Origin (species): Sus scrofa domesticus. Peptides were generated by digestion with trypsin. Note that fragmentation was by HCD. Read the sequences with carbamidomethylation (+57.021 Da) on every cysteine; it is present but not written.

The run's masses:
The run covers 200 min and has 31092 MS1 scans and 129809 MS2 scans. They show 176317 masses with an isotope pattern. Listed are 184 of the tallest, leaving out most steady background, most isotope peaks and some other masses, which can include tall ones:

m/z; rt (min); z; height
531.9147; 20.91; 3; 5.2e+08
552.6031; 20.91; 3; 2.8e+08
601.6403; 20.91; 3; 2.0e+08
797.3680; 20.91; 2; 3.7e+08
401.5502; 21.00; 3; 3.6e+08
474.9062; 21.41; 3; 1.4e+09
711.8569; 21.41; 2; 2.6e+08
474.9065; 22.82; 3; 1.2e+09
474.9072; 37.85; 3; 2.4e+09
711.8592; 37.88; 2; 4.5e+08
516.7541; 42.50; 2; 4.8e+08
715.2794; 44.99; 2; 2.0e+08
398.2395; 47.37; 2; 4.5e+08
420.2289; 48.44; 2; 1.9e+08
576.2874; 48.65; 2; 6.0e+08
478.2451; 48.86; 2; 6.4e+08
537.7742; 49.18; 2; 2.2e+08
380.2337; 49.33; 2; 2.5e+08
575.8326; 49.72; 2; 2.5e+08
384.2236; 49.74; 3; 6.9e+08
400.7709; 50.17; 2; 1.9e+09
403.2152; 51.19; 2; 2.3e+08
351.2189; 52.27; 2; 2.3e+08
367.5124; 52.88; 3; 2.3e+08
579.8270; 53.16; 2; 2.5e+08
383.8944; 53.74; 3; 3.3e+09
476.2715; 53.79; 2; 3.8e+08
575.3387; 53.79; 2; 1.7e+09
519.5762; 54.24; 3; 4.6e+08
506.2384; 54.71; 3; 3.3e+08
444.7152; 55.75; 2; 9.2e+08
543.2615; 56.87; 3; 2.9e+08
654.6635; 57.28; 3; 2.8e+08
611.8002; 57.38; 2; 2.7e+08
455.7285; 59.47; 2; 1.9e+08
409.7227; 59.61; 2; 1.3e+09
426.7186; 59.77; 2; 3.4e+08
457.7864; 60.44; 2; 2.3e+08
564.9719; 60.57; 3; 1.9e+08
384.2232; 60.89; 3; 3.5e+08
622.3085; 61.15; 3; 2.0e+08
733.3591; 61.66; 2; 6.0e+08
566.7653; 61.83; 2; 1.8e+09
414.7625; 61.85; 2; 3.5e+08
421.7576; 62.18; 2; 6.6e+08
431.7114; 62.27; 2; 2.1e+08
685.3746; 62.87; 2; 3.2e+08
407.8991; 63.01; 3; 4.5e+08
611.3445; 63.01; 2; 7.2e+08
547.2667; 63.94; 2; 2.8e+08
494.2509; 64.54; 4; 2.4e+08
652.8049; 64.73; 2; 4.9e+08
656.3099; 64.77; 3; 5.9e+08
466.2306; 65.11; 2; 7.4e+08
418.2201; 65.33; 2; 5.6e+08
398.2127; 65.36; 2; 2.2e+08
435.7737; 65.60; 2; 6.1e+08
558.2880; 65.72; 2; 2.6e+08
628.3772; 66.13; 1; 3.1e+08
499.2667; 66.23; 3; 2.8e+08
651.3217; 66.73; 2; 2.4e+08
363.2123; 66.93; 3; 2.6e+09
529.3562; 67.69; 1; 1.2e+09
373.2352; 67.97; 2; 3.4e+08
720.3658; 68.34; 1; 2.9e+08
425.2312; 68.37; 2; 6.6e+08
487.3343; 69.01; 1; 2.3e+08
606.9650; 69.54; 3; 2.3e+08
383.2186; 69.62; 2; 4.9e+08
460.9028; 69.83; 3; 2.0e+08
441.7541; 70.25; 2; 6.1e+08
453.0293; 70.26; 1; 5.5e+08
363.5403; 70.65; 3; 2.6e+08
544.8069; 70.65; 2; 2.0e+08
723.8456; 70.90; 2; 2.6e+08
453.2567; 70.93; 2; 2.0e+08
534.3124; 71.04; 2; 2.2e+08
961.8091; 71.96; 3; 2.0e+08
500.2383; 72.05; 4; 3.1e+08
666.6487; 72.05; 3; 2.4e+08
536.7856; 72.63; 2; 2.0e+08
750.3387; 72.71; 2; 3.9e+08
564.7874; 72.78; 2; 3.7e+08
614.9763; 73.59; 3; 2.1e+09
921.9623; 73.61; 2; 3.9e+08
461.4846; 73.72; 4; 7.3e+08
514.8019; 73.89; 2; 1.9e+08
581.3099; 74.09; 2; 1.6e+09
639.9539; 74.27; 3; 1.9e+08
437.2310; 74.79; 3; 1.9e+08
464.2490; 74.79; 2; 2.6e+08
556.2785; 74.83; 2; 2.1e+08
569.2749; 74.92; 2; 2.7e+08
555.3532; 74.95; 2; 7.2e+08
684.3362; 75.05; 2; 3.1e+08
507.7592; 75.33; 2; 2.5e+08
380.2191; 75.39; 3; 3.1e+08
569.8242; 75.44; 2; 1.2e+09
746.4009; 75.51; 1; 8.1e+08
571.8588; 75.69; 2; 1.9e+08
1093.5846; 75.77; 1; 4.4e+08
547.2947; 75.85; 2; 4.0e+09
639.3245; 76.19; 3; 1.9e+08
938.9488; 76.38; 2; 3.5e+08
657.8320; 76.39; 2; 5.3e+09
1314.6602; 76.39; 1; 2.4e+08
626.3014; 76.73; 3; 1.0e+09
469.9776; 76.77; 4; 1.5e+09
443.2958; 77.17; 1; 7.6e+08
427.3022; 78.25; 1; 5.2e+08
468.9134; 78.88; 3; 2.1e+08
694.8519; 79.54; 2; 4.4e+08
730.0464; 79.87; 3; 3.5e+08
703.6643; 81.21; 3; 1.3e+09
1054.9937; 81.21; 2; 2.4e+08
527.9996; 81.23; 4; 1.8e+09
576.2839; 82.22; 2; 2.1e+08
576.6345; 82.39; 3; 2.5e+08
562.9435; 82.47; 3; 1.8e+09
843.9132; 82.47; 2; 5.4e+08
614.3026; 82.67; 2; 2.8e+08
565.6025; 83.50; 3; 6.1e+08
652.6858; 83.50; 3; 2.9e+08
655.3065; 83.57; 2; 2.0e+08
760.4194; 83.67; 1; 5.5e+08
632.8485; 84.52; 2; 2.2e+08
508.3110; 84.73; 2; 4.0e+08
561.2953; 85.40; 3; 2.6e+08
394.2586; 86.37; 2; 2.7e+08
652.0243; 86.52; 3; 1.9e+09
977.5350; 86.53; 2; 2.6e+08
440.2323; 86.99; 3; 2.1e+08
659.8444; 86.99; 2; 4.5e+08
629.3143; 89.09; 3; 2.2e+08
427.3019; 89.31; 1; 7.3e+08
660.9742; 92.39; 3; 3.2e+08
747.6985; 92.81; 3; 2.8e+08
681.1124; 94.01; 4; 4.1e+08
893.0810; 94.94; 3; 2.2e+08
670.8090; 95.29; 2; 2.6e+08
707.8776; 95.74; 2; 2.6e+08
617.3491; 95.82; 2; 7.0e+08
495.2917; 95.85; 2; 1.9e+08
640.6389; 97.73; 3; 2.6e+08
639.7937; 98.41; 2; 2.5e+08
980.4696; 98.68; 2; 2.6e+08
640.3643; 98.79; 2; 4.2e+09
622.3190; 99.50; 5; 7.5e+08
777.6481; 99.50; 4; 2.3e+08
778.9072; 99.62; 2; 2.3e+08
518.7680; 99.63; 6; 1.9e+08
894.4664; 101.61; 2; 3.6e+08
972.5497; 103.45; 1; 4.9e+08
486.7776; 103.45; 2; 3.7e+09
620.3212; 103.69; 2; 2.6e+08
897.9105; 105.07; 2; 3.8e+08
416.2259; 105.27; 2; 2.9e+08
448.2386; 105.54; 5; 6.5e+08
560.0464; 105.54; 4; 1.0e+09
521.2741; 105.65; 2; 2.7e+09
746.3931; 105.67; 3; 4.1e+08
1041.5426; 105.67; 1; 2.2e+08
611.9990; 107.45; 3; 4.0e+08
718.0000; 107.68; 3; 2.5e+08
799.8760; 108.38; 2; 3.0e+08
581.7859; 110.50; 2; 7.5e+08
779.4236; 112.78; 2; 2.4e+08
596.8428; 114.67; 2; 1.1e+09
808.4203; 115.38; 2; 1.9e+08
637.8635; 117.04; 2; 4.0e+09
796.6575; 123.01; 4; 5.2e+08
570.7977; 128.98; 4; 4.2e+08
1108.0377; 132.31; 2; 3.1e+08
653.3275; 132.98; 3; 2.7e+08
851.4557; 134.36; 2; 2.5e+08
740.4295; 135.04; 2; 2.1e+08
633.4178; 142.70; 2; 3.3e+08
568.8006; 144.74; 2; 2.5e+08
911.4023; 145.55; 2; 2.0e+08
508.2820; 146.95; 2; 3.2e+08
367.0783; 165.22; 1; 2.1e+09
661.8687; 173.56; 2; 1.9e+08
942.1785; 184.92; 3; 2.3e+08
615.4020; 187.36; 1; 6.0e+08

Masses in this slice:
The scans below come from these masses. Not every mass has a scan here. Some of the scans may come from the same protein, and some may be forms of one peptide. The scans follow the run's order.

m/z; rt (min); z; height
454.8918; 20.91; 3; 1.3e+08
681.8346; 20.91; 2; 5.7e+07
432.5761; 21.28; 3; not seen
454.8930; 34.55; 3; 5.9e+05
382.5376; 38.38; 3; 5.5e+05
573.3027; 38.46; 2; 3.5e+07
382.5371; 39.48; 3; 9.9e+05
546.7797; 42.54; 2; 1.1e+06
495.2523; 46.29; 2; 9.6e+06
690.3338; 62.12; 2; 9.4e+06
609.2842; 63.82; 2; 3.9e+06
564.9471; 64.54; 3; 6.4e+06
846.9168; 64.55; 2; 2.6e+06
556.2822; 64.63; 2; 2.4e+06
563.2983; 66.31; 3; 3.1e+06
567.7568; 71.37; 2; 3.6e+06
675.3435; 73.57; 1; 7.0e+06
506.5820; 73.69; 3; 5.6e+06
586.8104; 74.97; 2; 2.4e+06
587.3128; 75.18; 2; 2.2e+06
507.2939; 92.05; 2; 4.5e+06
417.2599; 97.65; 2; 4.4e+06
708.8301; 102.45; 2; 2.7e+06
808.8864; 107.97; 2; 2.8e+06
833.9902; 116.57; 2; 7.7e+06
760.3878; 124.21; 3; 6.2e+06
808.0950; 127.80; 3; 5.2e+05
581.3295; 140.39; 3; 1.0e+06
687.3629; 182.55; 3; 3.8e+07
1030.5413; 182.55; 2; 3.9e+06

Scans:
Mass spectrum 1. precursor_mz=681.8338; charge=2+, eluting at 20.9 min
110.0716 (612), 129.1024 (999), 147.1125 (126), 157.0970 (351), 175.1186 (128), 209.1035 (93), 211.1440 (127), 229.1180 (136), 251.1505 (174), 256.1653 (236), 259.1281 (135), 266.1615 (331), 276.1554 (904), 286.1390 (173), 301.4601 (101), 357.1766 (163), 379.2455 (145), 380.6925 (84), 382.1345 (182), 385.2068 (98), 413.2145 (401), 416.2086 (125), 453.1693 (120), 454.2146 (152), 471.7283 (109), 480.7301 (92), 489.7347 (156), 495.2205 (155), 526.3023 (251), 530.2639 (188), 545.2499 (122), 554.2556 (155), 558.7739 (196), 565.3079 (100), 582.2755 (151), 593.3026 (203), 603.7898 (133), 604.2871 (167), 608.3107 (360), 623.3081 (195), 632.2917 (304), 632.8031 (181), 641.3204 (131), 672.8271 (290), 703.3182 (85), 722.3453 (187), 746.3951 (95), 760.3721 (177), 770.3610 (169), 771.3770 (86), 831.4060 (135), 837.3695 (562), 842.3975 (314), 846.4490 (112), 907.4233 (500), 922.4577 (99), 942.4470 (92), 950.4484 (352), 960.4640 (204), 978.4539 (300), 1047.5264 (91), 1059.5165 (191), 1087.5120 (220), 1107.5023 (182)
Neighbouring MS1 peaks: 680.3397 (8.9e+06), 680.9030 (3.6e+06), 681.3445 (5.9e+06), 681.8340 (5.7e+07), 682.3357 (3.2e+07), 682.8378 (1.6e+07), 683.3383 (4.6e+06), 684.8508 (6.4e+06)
What each peak is:
  276.1554 y(2)
  413.2145 y(3)
  526.3023 y(4)
  641.3204 y(5)
  770.3610 y(6)
  907.4233 y(7)
  454.2146 y(7)++
  978.4539 y(8)
  489.7347 y(8)++
  1107.5023 y(9)
  554.2556 y(9)++
  603.7898 y(10)++
  632.2917 y(11)++
  157.0970 b(2)
  256.1653 b(3)
  385.2068 b(4)
  593.3026 b(6)
  722.3453 b(7)
  837.3695 b(8)
  950.4484 b(9)
  1087.5120 b(10)
  608.3107 b(11)++
  259.1281 y(2)-NH3
  623.3081 y(5)-H2O
  480.7301 y(8)-H2O++
  545.2499 y(9)-H2O++
  129.1024 a(2)
  565.3079 a(6)
  922.4577 a(9)
  1059.5165 a(10)
  672.8271 prec-H2O++
  209.1035 int(AH)
  229.1180 int(VE)
  251.1505 int(IH)
  266.1615 int(HK)
  286.1390 int(GVE)
  357.1766 int(GVEA)
  379.2455 int(IHK)
  382.1345 int(HED)
  453.1693 int(AHED)
  495.2205 int(HEDI)
  110.0716 imm H
  604.2871 y(10)++ 13C
Putative peptide: VGVEAHEDIHKE [0.99]

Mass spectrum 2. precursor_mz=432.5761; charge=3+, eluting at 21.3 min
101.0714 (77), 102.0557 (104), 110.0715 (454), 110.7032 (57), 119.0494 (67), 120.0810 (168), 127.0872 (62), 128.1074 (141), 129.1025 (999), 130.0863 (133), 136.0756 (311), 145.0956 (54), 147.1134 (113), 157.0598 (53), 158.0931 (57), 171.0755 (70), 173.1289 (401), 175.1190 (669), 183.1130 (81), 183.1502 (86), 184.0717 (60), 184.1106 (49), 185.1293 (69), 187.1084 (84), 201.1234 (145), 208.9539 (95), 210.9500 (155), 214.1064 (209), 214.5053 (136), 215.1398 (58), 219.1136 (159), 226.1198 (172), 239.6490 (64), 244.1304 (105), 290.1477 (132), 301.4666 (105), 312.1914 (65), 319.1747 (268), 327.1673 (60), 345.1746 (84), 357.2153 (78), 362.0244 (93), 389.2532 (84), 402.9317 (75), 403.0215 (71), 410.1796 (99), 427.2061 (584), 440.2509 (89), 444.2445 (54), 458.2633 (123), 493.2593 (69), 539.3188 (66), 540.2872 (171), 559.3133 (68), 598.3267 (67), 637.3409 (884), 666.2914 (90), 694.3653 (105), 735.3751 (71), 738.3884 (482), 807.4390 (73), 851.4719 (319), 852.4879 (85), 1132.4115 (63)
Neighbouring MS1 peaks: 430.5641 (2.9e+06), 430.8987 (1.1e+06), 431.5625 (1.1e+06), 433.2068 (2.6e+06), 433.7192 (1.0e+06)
What each peak is:
  175.1190 y(1)
  290.1477 y(2)
  427.2061 y(3)
  214.1064 y(3)++
  540.2872 y(4)
  637.3409 y(5)
  319.1747 y(5)++
  738.3884 y(6)
  851.4719 y(7)
  598.3267 y(10)++
  201.1234 b(2)
  444.2445 b(4)
  158.0931 y(1)-NH3
  410.1796 y(3)-NH3
  183.1130 b(2)-H2O
  539.3188 b(5)-H2O
  173.1289 a(2)
  215.1398 int(LT)
  244.1304 int(DK)
  312.1914 int(LTP)
  327.1673 int(TDK-H2O)
  345.1746 int(TDK)
  357.2153 int(DKL)
  458.2633 int(TDKL)
  110.0715 imm H
Putative peptide: VTDKLTPIHDR at M+1 [0.90]

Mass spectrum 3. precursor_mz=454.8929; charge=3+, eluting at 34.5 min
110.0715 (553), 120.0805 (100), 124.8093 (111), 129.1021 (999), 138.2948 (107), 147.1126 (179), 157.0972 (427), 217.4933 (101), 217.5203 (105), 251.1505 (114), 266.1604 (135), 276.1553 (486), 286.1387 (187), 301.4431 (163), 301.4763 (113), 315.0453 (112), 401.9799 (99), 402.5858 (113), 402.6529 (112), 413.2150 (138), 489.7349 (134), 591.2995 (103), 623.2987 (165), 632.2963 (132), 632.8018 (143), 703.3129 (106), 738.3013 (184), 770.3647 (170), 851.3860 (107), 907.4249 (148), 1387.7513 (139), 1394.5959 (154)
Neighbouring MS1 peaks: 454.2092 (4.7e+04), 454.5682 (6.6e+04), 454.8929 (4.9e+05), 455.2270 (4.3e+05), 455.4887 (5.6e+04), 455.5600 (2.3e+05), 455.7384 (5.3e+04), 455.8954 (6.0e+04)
The same neutral mass as scan 1, at another charge, but 14 min later. The peaks in common include scan 1's b(2), y(2), y(3), y(6), y(7), y(8)++ and y(11)++.
What each peak is:
  276.1553 y(2)
  413.2150 y(3)
  770.3647 y(6)
  907.4249 y(7)
  489.7349 y(8)++
  632.2963 y(11)++
  157.0972 b(2)
  623.2987 y(11)-H2O++
  129.1021 a(2)
  251.1505 int(IH)
  266.1604 int(HK)
  286.1387 int(GVE)
  110.0715 imm H
  632.8018 y(11)++ 13C
Putative peptide: VGVEAHEDIHKE [0.99]

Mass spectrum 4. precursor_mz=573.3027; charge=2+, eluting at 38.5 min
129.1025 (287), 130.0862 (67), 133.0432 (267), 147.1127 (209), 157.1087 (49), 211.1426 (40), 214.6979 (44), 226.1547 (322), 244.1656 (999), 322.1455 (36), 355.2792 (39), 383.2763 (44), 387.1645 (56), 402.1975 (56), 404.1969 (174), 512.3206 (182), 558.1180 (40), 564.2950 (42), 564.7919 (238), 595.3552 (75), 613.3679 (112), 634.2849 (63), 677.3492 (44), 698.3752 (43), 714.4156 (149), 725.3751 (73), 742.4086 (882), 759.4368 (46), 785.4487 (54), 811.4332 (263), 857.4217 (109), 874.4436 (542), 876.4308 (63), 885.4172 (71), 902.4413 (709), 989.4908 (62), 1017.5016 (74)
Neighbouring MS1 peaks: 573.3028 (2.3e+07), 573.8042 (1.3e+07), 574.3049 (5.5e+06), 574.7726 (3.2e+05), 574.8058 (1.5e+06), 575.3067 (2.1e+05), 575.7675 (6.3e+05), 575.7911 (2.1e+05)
What each peak is:
  147.1127 y(1)
  244.1656 y(2)
  404.1969 y(3)
  634.2849 y(5)
  989.4908 y(8)
  383.2763 b(3)
  512.3206 b(4)
  613.3679 b(5)
  742.4086 b(6)
  902.4413 b(7)
  129.1025 y(1)-H2O
  130.0862 y(1)-NH3
  226.1547 y(2)-H2O
  387.1645 y(3)-NH3
  595.3552 b(5)-H2O
  725.3751 b(6)-NH3
  885.4172 b(7)-NH3
  355.2792 a(3)
  714.4156 a(6)
  874.4436 a(7)
  564.2950 prec-H2O++
  564.7919 prec-NH3++
  133.0432 imm C(cam)
Putative peptide: RLLETECPK [0.99]

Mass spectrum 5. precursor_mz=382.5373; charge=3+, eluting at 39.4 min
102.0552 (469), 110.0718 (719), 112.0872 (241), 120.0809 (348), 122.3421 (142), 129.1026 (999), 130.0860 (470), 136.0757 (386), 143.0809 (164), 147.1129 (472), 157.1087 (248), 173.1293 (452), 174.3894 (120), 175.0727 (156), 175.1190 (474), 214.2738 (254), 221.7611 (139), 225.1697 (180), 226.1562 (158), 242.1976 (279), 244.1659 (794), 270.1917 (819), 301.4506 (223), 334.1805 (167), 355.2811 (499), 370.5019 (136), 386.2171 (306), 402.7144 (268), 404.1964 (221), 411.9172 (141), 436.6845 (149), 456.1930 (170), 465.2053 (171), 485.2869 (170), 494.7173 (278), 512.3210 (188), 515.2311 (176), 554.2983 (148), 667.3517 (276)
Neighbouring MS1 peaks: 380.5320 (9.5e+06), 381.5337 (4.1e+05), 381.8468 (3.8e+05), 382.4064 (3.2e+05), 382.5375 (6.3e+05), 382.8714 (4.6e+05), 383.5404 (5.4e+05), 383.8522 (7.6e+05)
Same neutral mass as scan 4, in a different charge state. Shared peaks include scan 4's b(4), y(1), y(2) and y(3).
What each peak is:
  147.1129 y(1)
  244.1659 y(2)
  404.1964 y(3)
  270.1917 b(2)
  512.3210 b(4)
  129.1026 y(1)-H2O
  130.0860 y(1)-NH3
  226.1562 y(2)-H2O
  515.2311 y(4)-H2O
  242.1976 a(2)
  355.2811 a(3)
  102.0552 imm E
  112.0872 imm R-NH3
Putative peptide: RLLETECPK [0.99]

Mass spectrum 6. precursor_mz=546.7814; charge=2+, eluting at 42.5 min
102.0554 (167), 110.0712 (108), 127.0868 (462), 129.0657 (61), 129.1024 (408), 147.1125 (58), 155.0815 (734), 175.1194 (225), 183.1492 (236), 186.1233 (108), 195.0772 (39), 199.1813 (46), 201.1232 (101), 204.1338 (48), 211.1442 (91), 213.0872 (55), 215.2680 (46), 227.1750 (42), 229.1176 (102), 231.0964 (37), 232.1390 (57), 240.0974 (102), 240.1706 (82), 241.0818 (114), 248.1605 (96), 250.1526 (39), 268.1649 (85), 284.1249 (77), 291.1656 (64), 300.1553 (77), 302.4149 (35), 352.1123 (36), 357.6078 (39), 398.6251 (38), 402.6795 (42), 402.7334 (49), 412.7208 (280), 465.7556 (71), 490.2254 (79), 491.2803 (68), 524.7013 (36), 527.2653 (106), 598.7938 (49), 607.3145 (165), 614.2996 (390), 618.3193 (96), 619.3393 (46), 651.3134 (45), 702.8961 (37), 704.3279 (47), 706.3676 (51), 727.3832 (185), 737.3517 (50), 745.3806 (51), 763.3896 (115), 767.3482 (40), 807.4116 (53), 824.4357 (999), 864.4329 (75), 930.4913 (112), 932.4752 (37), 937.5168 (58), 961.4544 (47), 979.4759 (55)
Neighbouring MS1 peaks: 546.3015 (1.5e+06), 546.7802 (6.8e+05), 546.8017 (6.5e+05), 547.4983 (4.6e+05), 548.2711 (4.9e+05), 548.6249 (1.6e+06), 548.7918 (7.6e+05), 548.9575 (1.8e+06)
What each peak is:
  147.1125 y(1)
  204.1338 y(2)
  291.1656 y(3)
  491.2803 y(5)
  619.3393 y(6)
  706.3676 y(7)
  763.3896 y(8)
  864.4329 y(9)
  229.1176 b(2)
  129.1024 y(1)-H2O
  186.1233 y(2)-H2O
  745.3806 y(8)-H2O
  961.4544 y(10)-H2O
  201.1232 a(2)
Putative peptide: LDTGSQSLSGK [0.90]
Likely also present: GPLPLSSQHR, charge 2, m/z 546.30; its peaks: b(2) 155.0815, y(1) 175.1194, b(3) 268.1649, y(4) 527.2653, y(5) 614.2996, y(6) 727.3832, y(7) 824.4357, y(8) 937.5168

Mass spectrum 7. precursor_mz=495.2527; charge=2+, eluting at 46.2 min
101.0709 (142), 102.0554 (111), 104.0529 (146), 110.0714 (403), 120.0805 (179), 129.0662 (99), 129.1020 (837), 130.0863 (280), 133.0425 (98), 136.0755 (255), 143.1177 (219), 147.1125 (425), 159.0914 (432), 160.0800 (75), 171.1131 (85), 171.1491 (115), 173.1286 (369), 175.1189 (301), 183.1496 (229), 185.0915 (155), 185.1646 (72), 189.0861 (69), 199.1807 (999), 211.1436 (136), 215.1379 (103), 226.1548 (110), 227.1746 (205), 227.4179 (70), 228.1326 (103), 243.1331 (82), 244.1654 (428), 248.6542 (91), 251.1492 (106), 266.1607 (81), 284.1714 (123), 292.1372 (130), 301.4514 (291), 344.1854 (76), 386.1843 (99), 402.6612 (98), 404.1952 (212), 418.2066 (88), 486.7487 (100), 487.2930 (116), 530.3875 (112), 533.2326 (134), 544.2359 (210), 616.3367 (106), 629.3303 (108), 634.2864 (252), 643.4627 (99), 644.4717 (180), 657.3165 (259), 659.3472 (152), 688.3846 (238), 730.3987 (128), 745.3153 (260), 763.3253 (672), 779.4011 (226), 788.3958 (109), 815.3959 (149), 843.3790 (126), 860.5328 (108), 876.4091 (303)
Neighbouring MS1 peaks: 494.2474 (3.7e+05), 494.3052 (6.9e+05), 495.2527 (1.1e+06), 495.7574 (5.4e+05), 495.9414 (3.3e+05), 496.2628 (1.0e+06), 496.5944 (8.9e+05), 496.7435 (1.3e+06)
Against scan 5, the neutral mass is about 156.10 Da lighter. Shared peaks include that scan's y(1), y(2) and y(3).
What each peak is:
  147.1125 y(1)
  244.1654 y(2)
  404.1952 y(3)
  533.2326 y(4)
  634.2864 y(5)
  763.3253 y(6)
  876.4091 y(7)
  227.1746 b(2)
  129.1020 y(1)-H2O
  130.0863 y(1)-NH3
  226.1548 y(2)-H2O
  386.1843 y(3)-H2O
  745.3153 y(6)-H2O
  199.1807 a(2)
  102.0554 imm E
  133.0425 imm C(cam)
Putative peptide: LLETECPK [0.99]

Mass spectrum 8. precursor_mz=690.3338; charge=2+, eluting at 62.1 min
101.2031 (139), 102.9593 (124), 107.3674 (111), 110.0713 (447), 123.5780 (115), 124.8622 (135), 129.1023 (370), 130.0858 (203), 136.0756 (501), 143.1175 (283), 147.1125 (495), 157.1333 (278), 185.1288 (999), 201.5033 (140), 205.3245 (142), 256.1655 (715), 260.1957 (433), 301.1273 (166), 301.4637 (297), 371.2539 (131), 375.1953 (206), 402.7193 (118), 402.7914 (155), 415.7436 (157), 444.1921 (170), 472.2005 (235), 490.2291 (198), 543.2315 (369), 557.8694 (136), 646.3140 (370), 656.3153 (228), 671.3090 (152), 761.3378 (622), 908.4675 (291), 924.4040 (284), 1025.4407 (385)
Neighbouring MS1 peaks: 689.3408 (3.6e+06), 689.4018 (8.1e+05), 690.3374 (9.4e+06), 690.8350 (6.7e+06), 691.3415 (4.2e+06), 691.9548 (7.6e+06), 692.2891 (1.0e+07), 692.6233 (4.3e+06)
What each peak is:
  147.1125 y(1)
  260.1957 y(2)
  908.4675 y(8)
  472.2005 b(4)
  543.2315 b(5)
  656.3153 b(6)
  129.1023 y(1)-H2O
  130.0858 y(1)-NH3
  110.0713 imm H
  136.0756 imm Y
Putative peptide: GNYHAIYADDLK [0.90]

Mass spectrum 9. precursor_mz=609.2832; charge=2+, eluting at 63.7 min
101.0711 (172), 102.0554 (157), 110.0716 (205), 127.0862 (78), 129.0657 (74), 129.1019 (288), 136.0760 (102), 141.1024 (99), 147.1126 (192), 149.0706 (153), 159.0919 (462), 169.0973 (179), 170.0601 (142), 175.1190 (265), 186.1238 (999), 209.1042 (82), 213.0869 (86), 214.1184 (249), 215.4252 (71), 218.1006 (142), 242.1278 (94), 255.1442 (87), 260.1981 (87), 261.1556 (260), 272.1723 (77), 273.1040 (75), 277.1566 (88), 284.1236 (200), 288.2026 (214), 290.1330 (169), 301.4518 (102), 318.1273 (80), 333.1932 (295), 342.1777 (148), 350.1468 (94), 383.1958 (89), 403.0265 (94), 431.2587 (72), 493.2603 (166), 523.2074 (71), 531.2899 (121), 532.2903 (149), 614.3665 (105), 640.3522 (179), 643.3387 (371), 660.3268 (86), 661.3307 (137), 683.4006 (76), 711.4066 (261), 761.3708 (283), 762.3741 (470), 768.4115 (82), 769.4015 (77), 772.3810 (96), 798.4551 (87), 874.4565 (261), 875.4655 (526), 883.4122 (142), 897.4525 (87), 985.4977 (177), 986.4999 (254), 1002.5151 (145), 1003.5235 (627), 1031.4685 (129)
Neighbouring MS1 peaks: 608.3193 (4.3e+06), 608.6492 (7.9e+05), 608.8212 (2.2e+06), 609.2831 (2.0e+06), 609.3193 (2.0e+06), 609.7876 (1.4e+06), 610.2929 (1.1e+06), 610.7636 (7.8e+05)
What each peak is:
  147.1126 y(1)
  261.1556 y(2)
  431.2587 y(4)
  643.3387 y(6)
  772.3810 y(7)
  1031.4685 y(9)
  318.1273 b(2)
  129.1019 y(1)-H2O
  883.4122 y(8)-NH3
  290.1330 a(2)
  101.0711 imm Q
  102.0554 imm E
  159.0919 imm W
Putative peptide: WMQEPDAVNK [0.99]
Likely also present: NVQLTENEIR, charge 2, m/z 608.32; its peaks: y(1) 175.1190, b(2) 214.1184, y(2) 288.2026, b(3) 342.1777, y(4) 531.2899, y(5) 660.3268, y(6) 761.3708, y(7) 874.4565, y(8) 1002.5151

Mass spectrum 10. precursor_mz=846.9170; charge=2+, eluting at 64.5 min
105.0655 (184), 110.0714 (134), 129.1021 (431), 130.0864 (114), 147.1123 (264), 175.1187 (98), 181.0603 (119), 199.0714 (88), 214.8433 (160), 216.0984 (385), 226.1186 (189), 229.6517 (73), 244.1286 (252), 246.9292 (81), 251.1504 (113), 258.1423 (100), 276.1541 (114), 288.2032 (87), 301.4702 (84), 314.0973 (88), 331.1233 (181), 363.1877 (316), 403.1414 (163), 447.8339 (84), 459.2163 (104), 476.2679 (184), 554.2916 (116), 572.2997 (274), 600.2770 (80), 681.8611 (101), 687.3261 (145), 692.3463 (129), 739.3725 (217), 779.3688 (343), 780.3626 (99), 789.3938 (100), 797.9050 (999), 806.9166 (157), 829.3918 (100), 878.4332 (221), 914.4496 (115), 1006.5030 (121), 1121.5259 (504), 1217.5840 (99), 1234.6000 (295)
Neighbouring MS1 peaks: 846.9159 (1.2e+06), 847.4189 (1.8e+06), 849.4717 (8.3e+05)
What each peak is:
  147.1123 y(1)
  276.1541 y(2)
  363.1877 y(3)
  476.2679 y(4)
  692.3463 y(6)
  779.3688 y(7)
  878.4332 y(8)
  1006.5030 y(9)
  1121.5259 y(10)
  1234.6000 y(11)
  681.8611 y(12)++
  739.3725 y(13)++
  216.0984 b(2)
  331.1233 b(3)
  459.2163 b(4)
  572.2997 b(5)
  687.3261 b(6)
  914.4496 b(8)
  1217.5840 b(11)
  129.1021 y(1)-H2O
  130.0864 y(1)-NH3
  258.1423 y(2)-H2O
  199.0714 b(2)-NH3
  314.0973 b(3)-NH3
  554.2916 b(5)-H2O
  600.2770 b(11)-H2O++
  244.1286 int(DK)
Putative peptide: SQDKLDQVSSEISEK [0.99]

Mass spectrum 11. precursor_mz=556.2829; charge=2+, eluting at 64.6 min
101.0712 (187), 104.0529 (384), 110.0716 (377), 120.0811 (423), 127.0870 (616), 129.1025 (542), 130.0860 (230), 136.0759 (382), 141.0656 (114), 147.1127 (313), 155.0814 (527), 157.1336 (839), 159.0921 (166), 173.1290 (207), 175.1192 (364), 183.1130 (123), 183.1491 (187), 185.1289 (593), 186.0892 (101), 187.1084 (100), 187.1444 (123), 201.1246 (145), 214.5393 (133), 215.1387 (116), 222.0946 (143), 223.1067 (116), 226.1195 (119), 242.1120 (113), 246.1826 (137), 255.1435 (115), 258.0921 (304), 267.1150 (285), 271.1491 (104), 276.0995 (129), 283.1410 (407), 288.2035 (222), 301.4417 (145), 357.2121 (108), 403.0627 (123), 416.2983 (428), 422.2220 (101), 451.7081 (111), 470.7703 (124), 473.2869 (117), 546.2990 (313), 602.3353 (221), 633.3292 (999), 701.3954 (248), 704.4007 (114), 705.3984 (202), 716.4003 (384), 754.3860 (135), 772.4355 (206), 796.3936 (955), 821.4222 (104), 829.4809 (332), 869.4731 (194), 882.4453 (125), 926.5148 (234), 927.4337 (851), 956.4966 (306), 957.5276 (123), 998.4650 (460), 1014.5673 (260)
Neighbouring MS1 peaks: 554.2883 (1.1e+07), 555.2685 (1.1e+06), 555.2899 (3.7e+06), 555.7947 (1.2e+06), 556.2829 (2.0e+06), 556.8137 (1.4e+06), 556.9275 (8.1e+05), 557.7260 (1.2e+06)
What each peak is:
  175.1192 y(1)
  288.2035 y(2)
  546.2990 y(5)
  633.3292 y(6)
  796.3936 y(7)
  927.4337 y(8)
  998.4650 y(9)
  185.1289 b(2)
  157.1336 a(2)
  104.0529 imm M
  136.0759 imm Y
Putative peptide: IAMYSGNSIR [0.99]

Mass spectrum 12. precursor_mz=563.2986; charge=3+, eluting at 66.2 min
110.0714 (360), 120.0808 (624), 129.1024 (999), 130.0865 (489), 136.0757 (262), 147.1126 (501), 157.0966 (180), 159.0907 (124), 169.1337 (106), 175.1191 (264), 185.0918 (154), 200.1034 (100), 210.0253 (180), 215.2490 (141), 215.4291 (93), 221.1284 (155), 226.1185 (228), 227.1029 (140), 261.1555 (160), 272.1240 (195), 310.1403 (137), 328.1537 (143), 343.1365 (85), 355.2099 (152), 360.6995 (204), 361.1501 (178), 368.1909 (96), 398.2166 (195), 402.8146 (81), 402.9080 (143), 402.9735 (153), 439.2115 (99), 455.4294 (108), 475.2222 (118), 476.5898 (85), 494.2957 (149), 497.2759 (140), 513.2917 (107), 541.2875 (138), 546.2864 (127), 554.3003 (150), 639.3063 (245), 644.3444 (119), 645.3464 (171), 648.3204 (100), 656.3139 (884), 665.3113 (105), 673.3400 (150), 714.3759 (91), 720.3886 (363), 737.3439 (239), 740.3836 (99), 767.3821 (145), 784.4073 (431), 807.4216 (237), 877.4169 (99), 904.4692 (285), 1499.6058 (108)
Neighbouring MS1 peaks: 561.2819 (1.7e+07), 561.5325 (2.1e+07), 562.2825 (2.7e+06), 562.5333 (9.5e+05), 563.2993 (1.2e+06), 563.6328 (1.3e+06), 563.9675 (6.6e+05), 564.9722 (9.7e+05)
What each peak is:
  147.1126 y(1)
  494.2957 y(4)
  720.3886 y(6)
  360.6995 y(6)++
  807.4216 y(7)
  904.4692 y(8)
  355.2099 b(3)
  541.2875 b(4)
  656.3139 b(5)
  784.4073 b(6)
  648.3204 b(11)++
  129.1024 y(1)-H2O
  130.0865 y(1)-NH3
  767.3821 b(6)-NH3
  513.2917 a(4)
  157.0966 int(PS-CO)
  185.0918 int(PS)
  227.1029 int(PE)
  120.0808 imm F
  159.0907 imm W
Putative peptide: RPTWDKPSPETFVK [0.99]

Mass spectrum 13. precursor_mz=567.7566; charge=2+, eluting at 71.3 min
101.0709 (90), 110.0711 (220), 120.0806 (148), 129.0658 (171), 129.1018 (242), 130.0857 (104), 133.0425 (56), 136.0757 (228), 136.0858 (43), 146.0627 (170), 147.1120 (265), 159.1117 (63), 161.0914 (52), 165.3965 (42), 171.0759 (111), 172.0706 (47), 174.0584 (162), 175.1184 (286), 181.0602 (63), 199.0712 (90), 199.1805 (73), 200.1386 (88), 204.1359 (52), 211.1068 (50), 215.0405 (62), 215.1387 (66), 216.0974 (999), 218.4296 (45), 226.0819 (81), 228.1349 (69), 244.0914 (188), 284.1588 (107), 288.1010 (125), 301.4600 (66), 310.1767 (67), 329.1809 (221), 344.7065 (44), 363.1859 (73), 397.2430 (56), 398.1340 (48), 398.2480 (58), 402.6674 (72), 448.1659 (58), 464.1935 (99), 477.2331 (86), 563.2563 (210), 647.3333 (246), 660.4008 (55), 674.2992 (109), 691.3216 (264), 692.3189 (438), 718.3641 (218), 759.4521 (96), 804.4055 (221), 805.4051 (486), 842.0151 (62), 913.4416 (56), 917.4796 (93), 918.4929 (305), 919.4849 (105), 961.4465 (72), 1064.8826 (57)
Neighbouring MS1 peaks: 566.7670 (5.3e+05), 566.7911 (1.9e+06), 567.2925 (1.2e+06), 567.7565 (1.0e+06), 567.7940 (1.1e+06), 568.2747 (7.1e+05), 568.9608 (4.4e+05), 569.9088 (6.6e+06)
What each peak is:
  147.1120 y(1)
  363.1859 y(3)
  477.2331 y(4)
  647.3333 y(6)
  718.3641 y(7)
  961.4465 y(9)
  174.0584 b(1)
  288.1010 b(2)
  129.1018 y(1)-H2O
  130.0857 y(1)-NH3
  146.0627 a(1)
Putative peptide: [+42.0106]-MNEAGLNSEK [0.99]
Likely also present: TNLLQVCER, charge 2, m/z 566.79; its peaks: y(1) 175.1184, b(2) 216.0974, b(3) 329.1809, y(3) 464.1935, y(4) 563.2563, y(6) 804.4055, y(7) 917.4796

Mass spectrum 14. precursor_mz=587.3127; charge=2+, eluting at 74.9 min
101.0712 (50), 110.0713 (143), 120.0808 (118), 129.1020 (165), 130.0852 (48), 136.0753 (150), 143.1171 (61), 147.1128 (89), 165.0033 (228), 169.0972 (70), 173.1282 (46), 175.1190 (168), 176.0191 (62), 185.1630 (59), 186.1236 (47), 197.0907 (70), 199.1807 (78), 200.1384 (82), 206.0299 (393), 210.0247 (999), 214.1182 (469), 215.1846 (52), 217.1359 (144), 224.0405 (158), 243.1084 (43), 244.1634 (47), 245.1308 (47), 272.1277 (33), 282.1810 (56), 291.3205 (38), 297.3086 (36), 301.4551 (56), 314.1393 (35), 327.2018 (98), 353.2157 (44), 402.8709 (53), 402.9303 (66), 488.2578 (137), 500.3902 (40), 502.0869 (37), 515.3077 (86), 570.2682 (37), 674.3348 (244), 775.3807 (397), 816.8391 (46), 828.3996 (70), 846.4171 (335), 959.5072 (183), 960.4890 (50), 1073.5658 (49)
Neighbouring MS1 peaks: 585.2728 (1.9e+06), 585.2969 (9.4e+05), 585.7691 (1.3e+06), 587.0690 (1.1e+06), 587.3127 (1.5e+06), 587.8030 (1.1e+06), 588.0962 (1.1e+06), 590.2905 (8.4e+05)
What each peak is:
  175.1190 y(1)
  488.2578 y(4)
  674.3348 y(5)
  775.3807 y(6)
  846.4171 y(7)
  959.5072 y(8)
  214.1182 b(2)
  327.2018 b(3)
  828.3996 y(7)-H2O
  197.0907 b(2)-NH3
  186.1236 a(2)
  101.0712 imm Q
Putative peptide: VNLATWNQAR at M+1 [0.99]

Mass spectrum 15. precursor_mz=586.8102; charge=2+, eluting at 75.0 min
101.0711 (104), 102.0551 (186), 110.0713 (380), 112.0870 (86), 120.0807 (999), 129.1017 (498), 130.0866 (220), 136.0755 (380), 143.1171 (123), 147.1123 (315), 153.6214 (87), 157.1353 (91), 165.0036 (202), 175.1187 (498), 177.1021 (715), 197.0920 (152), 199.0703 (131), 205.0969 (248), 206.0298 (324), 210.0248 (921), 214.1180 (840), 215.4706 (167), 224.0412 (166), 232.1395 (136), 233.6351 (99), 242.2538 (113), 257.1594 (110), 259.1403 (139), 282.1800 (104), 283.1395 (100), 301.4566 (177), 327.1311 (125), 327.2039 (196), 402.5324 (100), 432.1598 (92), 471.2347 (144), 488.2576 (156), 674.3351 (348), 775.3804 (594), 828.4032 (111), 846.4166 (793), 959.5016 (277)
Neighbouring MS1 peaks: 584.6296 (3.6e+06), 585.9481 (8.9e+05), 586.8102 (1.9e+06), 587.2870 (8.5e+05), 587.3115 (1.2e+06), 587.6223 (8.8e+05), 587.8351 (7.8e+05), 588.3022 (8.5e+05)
What each peak is:
  175.1187 y(1)
  488.2576 y(4)
  674.3351 y(5)
  775.3804 y(6)
  846.4166 y(7)
  959.5016 y(8)
  214.1180 b(2)
  327.2039 b(3)
  471.2347 y(4)-NH3
  828.4032 y(7)-H2O
  197.0920 b(2)-NH3
  101.0711 imm Q
  112.0870 imm R-NH3
Putative peptide: VNLATWNQAR [0.99]

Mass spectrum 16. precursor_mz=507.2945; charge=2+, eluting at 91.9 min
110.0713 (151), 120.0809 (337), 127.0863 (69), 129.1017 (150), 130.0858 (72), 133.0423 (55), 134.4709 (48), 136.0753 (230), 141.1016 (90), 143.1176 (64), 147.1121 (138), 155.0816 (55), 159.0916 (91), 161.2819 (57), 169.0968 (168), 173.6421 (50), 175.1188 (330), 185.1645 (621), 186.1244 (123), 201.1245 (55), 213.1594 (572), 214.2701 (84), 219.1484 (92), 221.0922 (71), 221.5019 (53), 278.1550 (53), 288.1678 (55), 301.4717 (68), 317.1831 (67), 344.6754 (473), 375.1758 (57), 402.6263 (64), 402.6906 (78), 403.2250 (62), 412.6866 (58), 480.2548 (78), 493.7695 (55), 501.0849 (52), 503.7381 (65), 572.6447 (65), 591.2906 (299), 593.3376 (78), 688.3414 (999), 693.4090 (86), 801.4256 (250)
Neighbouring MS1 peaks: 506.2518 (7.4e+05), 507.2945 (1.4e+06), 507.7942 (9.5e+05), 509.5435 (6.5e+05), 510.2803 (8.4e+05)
What each peak is:
  175.1188 y(1)
  403.2250 y(3)
  591.2906 y(5)
  688.3414 y(6)
  344.6754 y(6)++
  801.4256 y(7)
  213.1594 b(2)
  185.1645 a(2)
  127.0863 int(PG-CO)
  155.0816 int(PG)
Putative peptide: LVLPGMVER [0.80] or IVLPGMVER [0.15]

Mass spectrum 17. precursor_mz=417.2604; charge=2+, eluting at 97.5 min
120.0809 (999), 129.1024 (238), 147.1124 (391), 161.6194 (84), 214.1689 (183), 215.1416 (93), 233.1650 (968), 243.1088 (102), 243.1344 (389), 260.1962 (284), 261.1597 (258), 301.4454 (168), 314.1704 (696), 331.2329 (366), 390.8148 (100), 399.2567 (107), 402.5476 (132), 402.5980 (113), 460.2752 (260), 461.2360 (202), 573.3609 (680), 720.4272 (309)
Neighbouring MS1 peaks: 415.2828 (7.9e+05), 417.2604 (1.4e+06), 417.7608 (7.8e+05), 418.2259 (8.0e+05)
What each peak is:
  147.1124 y(1)
  260.1962 y(2)
  331.2329 y(3)
  460.2752 y(4)
  573.3609 y(5)
  720.4272 y(6)
  261.1597 b(2)
  129.1024 y(1)-H2O
  233.1650 a(2)
  243.1344 int(LE)
  314.1704 int(LEA)
  461.2360 int(FLEA)
  120.0809 imm F
Putative peptide: LFLEALK [0.95]

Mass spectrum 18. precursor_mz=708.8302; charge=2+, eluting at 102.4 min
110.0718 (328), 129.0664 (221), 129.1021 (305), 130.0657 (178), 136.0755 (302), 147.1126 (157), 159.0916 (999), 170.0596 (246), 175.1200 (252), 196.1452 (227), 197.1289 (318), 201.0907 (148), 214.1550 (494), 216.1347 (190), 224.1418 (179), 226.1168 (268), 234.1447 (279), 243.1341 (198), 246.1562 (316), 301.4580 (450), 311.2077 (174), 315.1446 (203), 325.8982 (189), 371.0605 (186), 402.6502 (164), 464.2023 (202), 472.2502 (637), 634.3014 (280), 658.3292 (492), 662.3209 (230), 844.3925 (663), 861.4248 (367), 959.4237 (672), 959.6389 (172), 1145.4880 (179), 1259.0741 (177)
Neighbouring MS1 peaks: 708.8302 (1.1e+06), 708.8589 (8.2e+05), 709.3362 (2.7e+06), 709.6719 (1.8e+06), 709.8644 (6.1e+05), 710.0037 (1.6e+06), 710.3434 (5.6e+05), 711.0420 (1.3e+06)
What each peak is:
  175.1200 y(1)
  246.1562 y(2)
  472.2502 y(4)
  658.3292 y(5)
  844.3925 y(7)
  959.4237 y(8)
  1145.4880 y(9)
  159.0916 imm W
Putative peptide: LGTWDGEWPEAR [0.99]

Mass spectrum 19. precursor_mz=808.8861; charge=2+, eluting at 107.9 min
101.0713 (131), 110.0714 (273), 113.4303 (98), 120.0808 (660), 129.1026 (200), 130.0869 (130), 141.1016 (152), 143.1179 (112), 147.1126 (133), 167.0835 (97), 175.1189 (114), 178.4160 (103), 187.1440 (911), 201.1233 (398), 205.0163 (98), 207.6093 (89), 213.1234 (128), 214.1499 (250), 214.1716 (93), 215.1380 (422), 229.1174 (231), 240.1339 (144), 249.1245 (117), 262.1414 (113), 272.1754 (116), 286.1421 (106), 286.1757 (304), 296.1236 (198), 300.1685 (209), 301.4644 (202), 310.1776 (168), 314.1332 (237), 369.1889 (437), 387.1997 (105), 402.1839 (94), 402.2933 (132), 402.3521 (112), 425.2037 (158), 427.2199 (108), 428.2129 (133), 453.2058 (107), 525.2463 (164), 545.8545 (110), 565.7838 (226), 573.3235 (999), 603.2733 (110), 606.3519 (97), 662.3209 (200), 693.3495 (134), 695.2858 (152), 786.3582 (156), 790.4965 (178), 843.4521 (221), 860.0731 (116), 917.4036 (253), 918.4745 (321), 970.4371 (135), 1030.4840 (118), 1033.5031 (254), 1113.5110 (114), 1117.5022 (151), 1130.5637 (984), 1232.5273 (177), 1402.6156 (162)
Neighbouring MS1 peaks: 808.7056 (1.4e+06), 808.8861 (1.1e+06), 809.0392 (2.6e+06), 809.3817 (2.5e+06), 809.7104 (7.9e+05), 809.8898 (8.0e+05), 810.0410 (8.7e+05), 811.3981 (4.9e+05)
What each peak is:
  147.1126 y(1)
  262.1414 y(2)
  425.2037 y(3)
  970.4371 y(8)
  1117.5022 y(9)
  1232.5273 y(10)
  1402.6156 y(12)
  215.1380 b(2)
  286.1757 b(3)
  129.1026 y(1)-H2O
  130.0869 y(1)-NH3
  187.1440 a(2)
  120.0808 imm F
Putative peptide: TIAVDFTSEDIYDK [0.99]

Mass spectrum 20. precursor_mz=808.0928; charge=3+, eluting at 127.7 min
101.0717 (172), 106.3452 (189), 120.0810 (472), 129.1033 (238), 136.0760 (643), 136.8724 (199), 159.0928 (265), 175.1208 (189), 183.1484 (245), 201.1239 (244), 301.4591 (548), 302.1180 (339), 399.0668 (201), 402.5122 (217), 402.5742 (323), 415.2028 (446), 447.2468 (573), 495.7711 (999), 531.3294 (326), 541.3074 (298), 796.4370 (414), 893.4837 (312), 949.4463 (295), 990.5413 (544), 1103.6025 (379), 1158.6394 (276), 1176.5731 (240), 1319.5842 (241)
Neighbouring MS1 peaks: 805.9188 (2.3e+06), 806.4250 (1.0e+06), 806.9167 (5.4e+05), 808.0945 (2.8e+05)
What each peak is:
  175.1208 y(1)
  541.3074 y(5)
  796.4370 y(8)
  893.4837 y(9)
  447.2468 y(9)++
  990.5413 y(10)
  495.7711 y(10)++
  1158.6394 y(12)
  201.1239 int(SL)
  120.0810 imm F
Putative peptide: LLEGDTSLLFSSPAPPPSAPTAPR at M+1 [0.90]

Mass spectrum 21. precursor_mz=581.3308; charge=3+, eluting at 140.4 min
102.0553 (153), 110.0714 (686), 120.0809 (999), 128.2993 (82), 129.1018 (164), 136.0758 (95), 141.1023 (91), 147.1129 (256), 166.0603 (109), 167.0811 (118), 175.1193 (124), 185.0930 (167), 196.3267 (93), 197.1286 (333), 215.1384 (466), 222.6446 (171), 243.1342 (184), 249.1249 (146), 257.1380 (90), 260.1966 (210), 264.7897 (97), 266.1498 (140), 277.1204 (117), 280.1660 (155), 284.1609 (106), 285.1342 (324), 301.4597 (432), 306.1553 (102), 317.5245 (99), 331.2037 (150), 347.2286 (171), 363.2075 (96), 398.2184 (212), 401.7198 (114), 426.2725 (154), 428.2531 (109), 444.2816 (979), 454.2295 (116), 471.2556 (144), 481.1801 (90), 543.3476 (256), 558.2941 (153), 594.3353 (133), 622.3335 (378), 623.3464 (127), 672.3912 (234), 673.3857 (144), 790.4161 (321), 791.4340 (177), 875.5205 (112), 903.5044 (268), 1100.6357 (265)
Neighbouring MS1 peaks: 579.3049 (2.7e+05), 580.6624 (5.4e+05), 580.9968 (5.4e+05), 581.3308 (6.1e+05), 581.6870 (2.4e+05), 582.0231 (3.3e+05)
What each peak is:
  147.1129 y(1)
  260.1966 y(2)
  347.2286 y(3)
  444.2816 y(4)
  222.6446 y(4)++
  243.1342 b(2)
  129.1018 y(1)-H2O
  426.2725 y(4)-H2O
  102.0553 a(1)
  215.1384 a(2)
  120.0809 imm F
Putative peptide: EISGRARPQFRPSIK [0.90]

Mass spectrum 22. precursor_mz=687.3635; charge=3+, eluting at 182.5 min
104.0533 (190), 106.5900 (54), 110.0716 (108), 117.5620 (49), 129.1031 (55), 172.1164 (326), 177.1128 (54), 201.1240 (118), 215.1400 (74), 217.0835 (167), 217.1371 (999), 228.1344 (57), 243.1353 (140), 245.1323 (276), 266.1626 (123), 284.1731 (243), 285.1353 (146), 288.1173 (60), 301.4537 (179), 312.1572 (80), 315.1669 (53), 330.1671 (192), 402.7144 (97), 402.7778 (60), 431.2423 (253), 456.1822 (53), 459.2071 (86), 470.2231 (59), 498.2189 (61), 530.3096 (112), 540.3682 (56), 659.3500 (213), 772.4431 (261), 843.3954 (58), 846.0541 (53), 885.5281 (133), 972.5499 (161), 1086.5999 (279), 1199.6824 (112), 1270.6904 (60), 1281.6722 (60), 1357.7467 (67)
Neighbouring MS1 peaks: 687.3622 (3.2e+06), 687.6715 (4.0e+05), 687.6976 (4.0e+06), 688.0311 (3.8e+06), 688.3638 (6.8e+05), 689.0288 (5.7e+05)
What each peak is:
  284.1731 y(2)
  431.2423 y(3)
  530.3096 y(4)
  659.3500 y(5)
  772.4431 y(6)
  885.5281 y(7)
  972.5499 y(8)
  1086.5999 y(9)
  1199.6824 y(10)
  1357.7467 y(12)
  245.1323 b(2)
  129.1031 y(1)-H2O
  266.1626 y(2)-H2O
  843.3954 b(8)-H2O
  217.1371 a(2)
  201.1240 int(SL)
  215.1400 int(LT)
  217.0835 int(TD)
  228.1344 int(IN)
  243.1353 int(LE)
  285.1353 int(FH)
  288.1173 int(ESA)
  312.1572 int(LTD-H2O)
  315.1669 int(INS)
  330.1671 int(LTD)
  459.2071 int(TDLE)
  104.0533 imm M
  110.0716 imm H
Putative peptide: MLTDLESAINSLIEVFHK [0.99]

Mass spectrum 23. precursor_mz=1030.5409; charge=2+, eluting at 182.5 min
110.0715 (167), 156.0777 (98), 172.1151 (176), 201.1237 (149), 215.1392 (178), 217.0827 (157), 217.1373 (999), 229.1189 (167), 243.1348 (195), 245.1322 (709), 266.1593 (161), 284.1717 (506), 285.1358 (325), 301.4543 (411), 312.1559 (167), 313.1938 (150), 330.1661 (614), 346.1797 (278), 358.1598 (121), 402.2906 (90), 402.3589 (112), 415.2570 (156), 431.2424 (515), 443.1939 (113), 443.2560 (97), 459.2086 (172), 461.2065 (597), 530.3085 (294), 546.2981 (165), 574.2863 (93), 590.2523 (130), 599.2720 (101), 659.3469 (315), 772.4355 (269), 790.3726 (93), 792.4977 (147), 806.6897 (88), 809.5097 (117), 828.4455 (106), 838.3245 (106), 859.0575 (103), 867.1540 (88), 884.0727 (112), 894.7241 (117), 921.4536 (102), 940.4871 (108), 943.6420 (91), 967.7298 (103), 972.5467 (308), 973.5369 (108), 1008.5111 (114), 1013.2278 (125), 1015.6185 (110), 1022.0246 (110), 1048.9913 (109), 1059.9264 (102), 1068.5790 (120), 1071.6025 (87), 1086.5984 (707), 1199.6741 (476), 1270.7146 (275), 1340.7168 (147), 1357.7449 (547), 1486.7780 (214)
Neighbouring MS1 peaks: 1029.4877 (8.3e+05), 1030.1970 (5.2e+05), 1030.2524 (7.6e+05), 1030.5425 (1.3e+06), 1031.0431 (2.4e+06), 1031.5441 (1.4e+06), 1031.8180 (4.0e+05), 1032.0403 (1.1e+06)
Same neutral mass as scan 22, in a different charge state and at about the same time. The peaks in common include that scan's y(3), y(4), y(5), y(6), y(8), y(9), y(10) and y(12).
What each peak is:
  284.1717 y(2)
  431.2424 y(3)
  530.3085 y(4)
  659.3469 y(5)
  772.4355 y(6)
  972.5467 y(8)
  1086.5984 y(9)
  1199.6741 y(10)
  1270.7146 y(11)
  1357.7449 y(12)
  1486.7780 y(13)
  245.1322 b(2)
  346.1797 b(3)
  461.2065 b(4)
  574.2863 b(5)
  790.3726 b(7)
  266.1593 y(2)-H2O
  1068.5790 y(9)-H2O
  1340.7168 y(12)-NH3
  443.1939 b(4)-H2O
  217.1373 a(2)
  546.2981 a(5)
  1022.0246 prec-NH3++
  201.1237 int(SL)
  215.1392 int(LT)
  217.0827 int(TD)
  229.1189 int(DL)
  243.1348 int(LE)
  285.1358 int(FH)
  312.1559 int(LTD-H2O)
  330.1661 int(LTD)
  358.1598 int(DLE)
  459.2086 int(TDLE)
  110.0715 imm H
Putative peptide: MLTDLESAINSLIEVFHK [0.99]

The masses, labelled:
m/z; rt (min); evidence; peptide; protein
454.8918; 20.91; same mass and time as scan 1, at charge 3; VGVEAHEDIHKE; S100A8
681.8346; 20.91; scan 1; VGVEAHEDIHKE; S100A8
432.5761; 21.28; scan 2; VTDKLTPIHDR at M+1; PSMB6
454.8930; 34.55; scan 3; VGVEAHEDIHKE; S100A8
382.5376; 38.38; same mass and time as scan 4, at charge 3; RLLETECPK; S100A8
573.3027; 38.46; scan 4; RLLETECPK; S100A8
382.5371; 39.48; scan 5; RLLETECPK; S100A8
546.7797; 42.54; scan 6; LDTGSQSLSGK; Transcription initiation factor IIF subunit alpha (A0A8D1PP81)
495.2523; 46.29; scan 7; LLETECPK; S100A8
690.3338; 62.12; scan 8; GNYHAIYADDLK; S100A8
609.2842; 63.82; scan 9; WMQEPDAVNK; FCGRT
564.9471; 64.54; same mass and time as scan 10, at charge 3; SQDKLDQVSSEISEK; HSD17B12
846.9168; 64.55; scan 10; SQDKLDQVSSEISEK; HSD17B12
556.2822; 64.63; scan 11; IAMYSGNSIR; HSD17B12
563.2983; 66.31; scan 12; RPTWDKPSPETFVK; HSD17B12
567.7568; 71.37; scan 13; [+42.0106]-MNEAGLNSEK; Bleomycin hydrolase (A0A481BM67)
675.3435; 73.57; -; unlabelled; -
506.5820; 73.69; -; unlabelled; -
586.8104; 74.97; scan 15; VNLATWNQAR; Transcription initiation factor IIF subunit alpha (A0A8D1PP81)
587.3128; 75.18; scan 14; VNLATWNQAR at M+1; Transcription initiation factor IIF subunit alpha (A0A8D1PP81)
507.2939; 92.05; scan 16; LVLPGMVER (I or L uncertain); HSD17B12
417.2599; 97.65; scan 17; LFLEALK; FCGRT
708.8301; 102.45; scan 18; LGTWDGEWPEAR; FCGRT
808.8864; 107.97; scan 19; TIAVDFTSEDIYDK; HSD17B12
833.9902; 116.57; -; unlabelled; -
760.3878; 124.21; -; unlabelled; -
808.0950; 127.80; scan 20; LLEGDTSLLFSSPAPPPSAPTAPR at M+1; -
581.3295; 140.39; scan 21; EISGRARPQFRPSIK; HECTD4
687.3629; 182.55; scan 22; MLTDLESAINSLIEVFHK; S100A8
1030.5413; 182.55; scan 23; MLTDLESAINSLIEVFHK; S100A8

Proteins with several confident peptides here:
- Scans 1, 3, 4, 5, 7, 8, 22 and 23: 5 peptides of Protein S100 (S100A8, C3S7K5). These scans cover residues 1-18, 24-44 and 78-89 of its 89 residues.
- Scans 6, 14 and 15: 2 peptides of Transcription initiation factor IIF subunit alpha (A0A8D1PP81). These scans cover residues 39-48 and 427-437 of its 519 residues.
- Scans 9, 17 and 18: 3 peptides of IgG receptor FcRn large subunit p51 (FCGRT, A0A4X1VYT4). These scans cover residues 175-181, 225-236 and 242-251 of its 434 residues.
- Scans 10, 11, 12, 16 and 19: 5 peptides of Very-long-chain 3-oxoacyl-CoA reductase (HSD17B12, A0A4X1SHZ3). These scans cover residues 83-97, 104-117, 171-179, 244-257 and 293-302 of its 312 residues.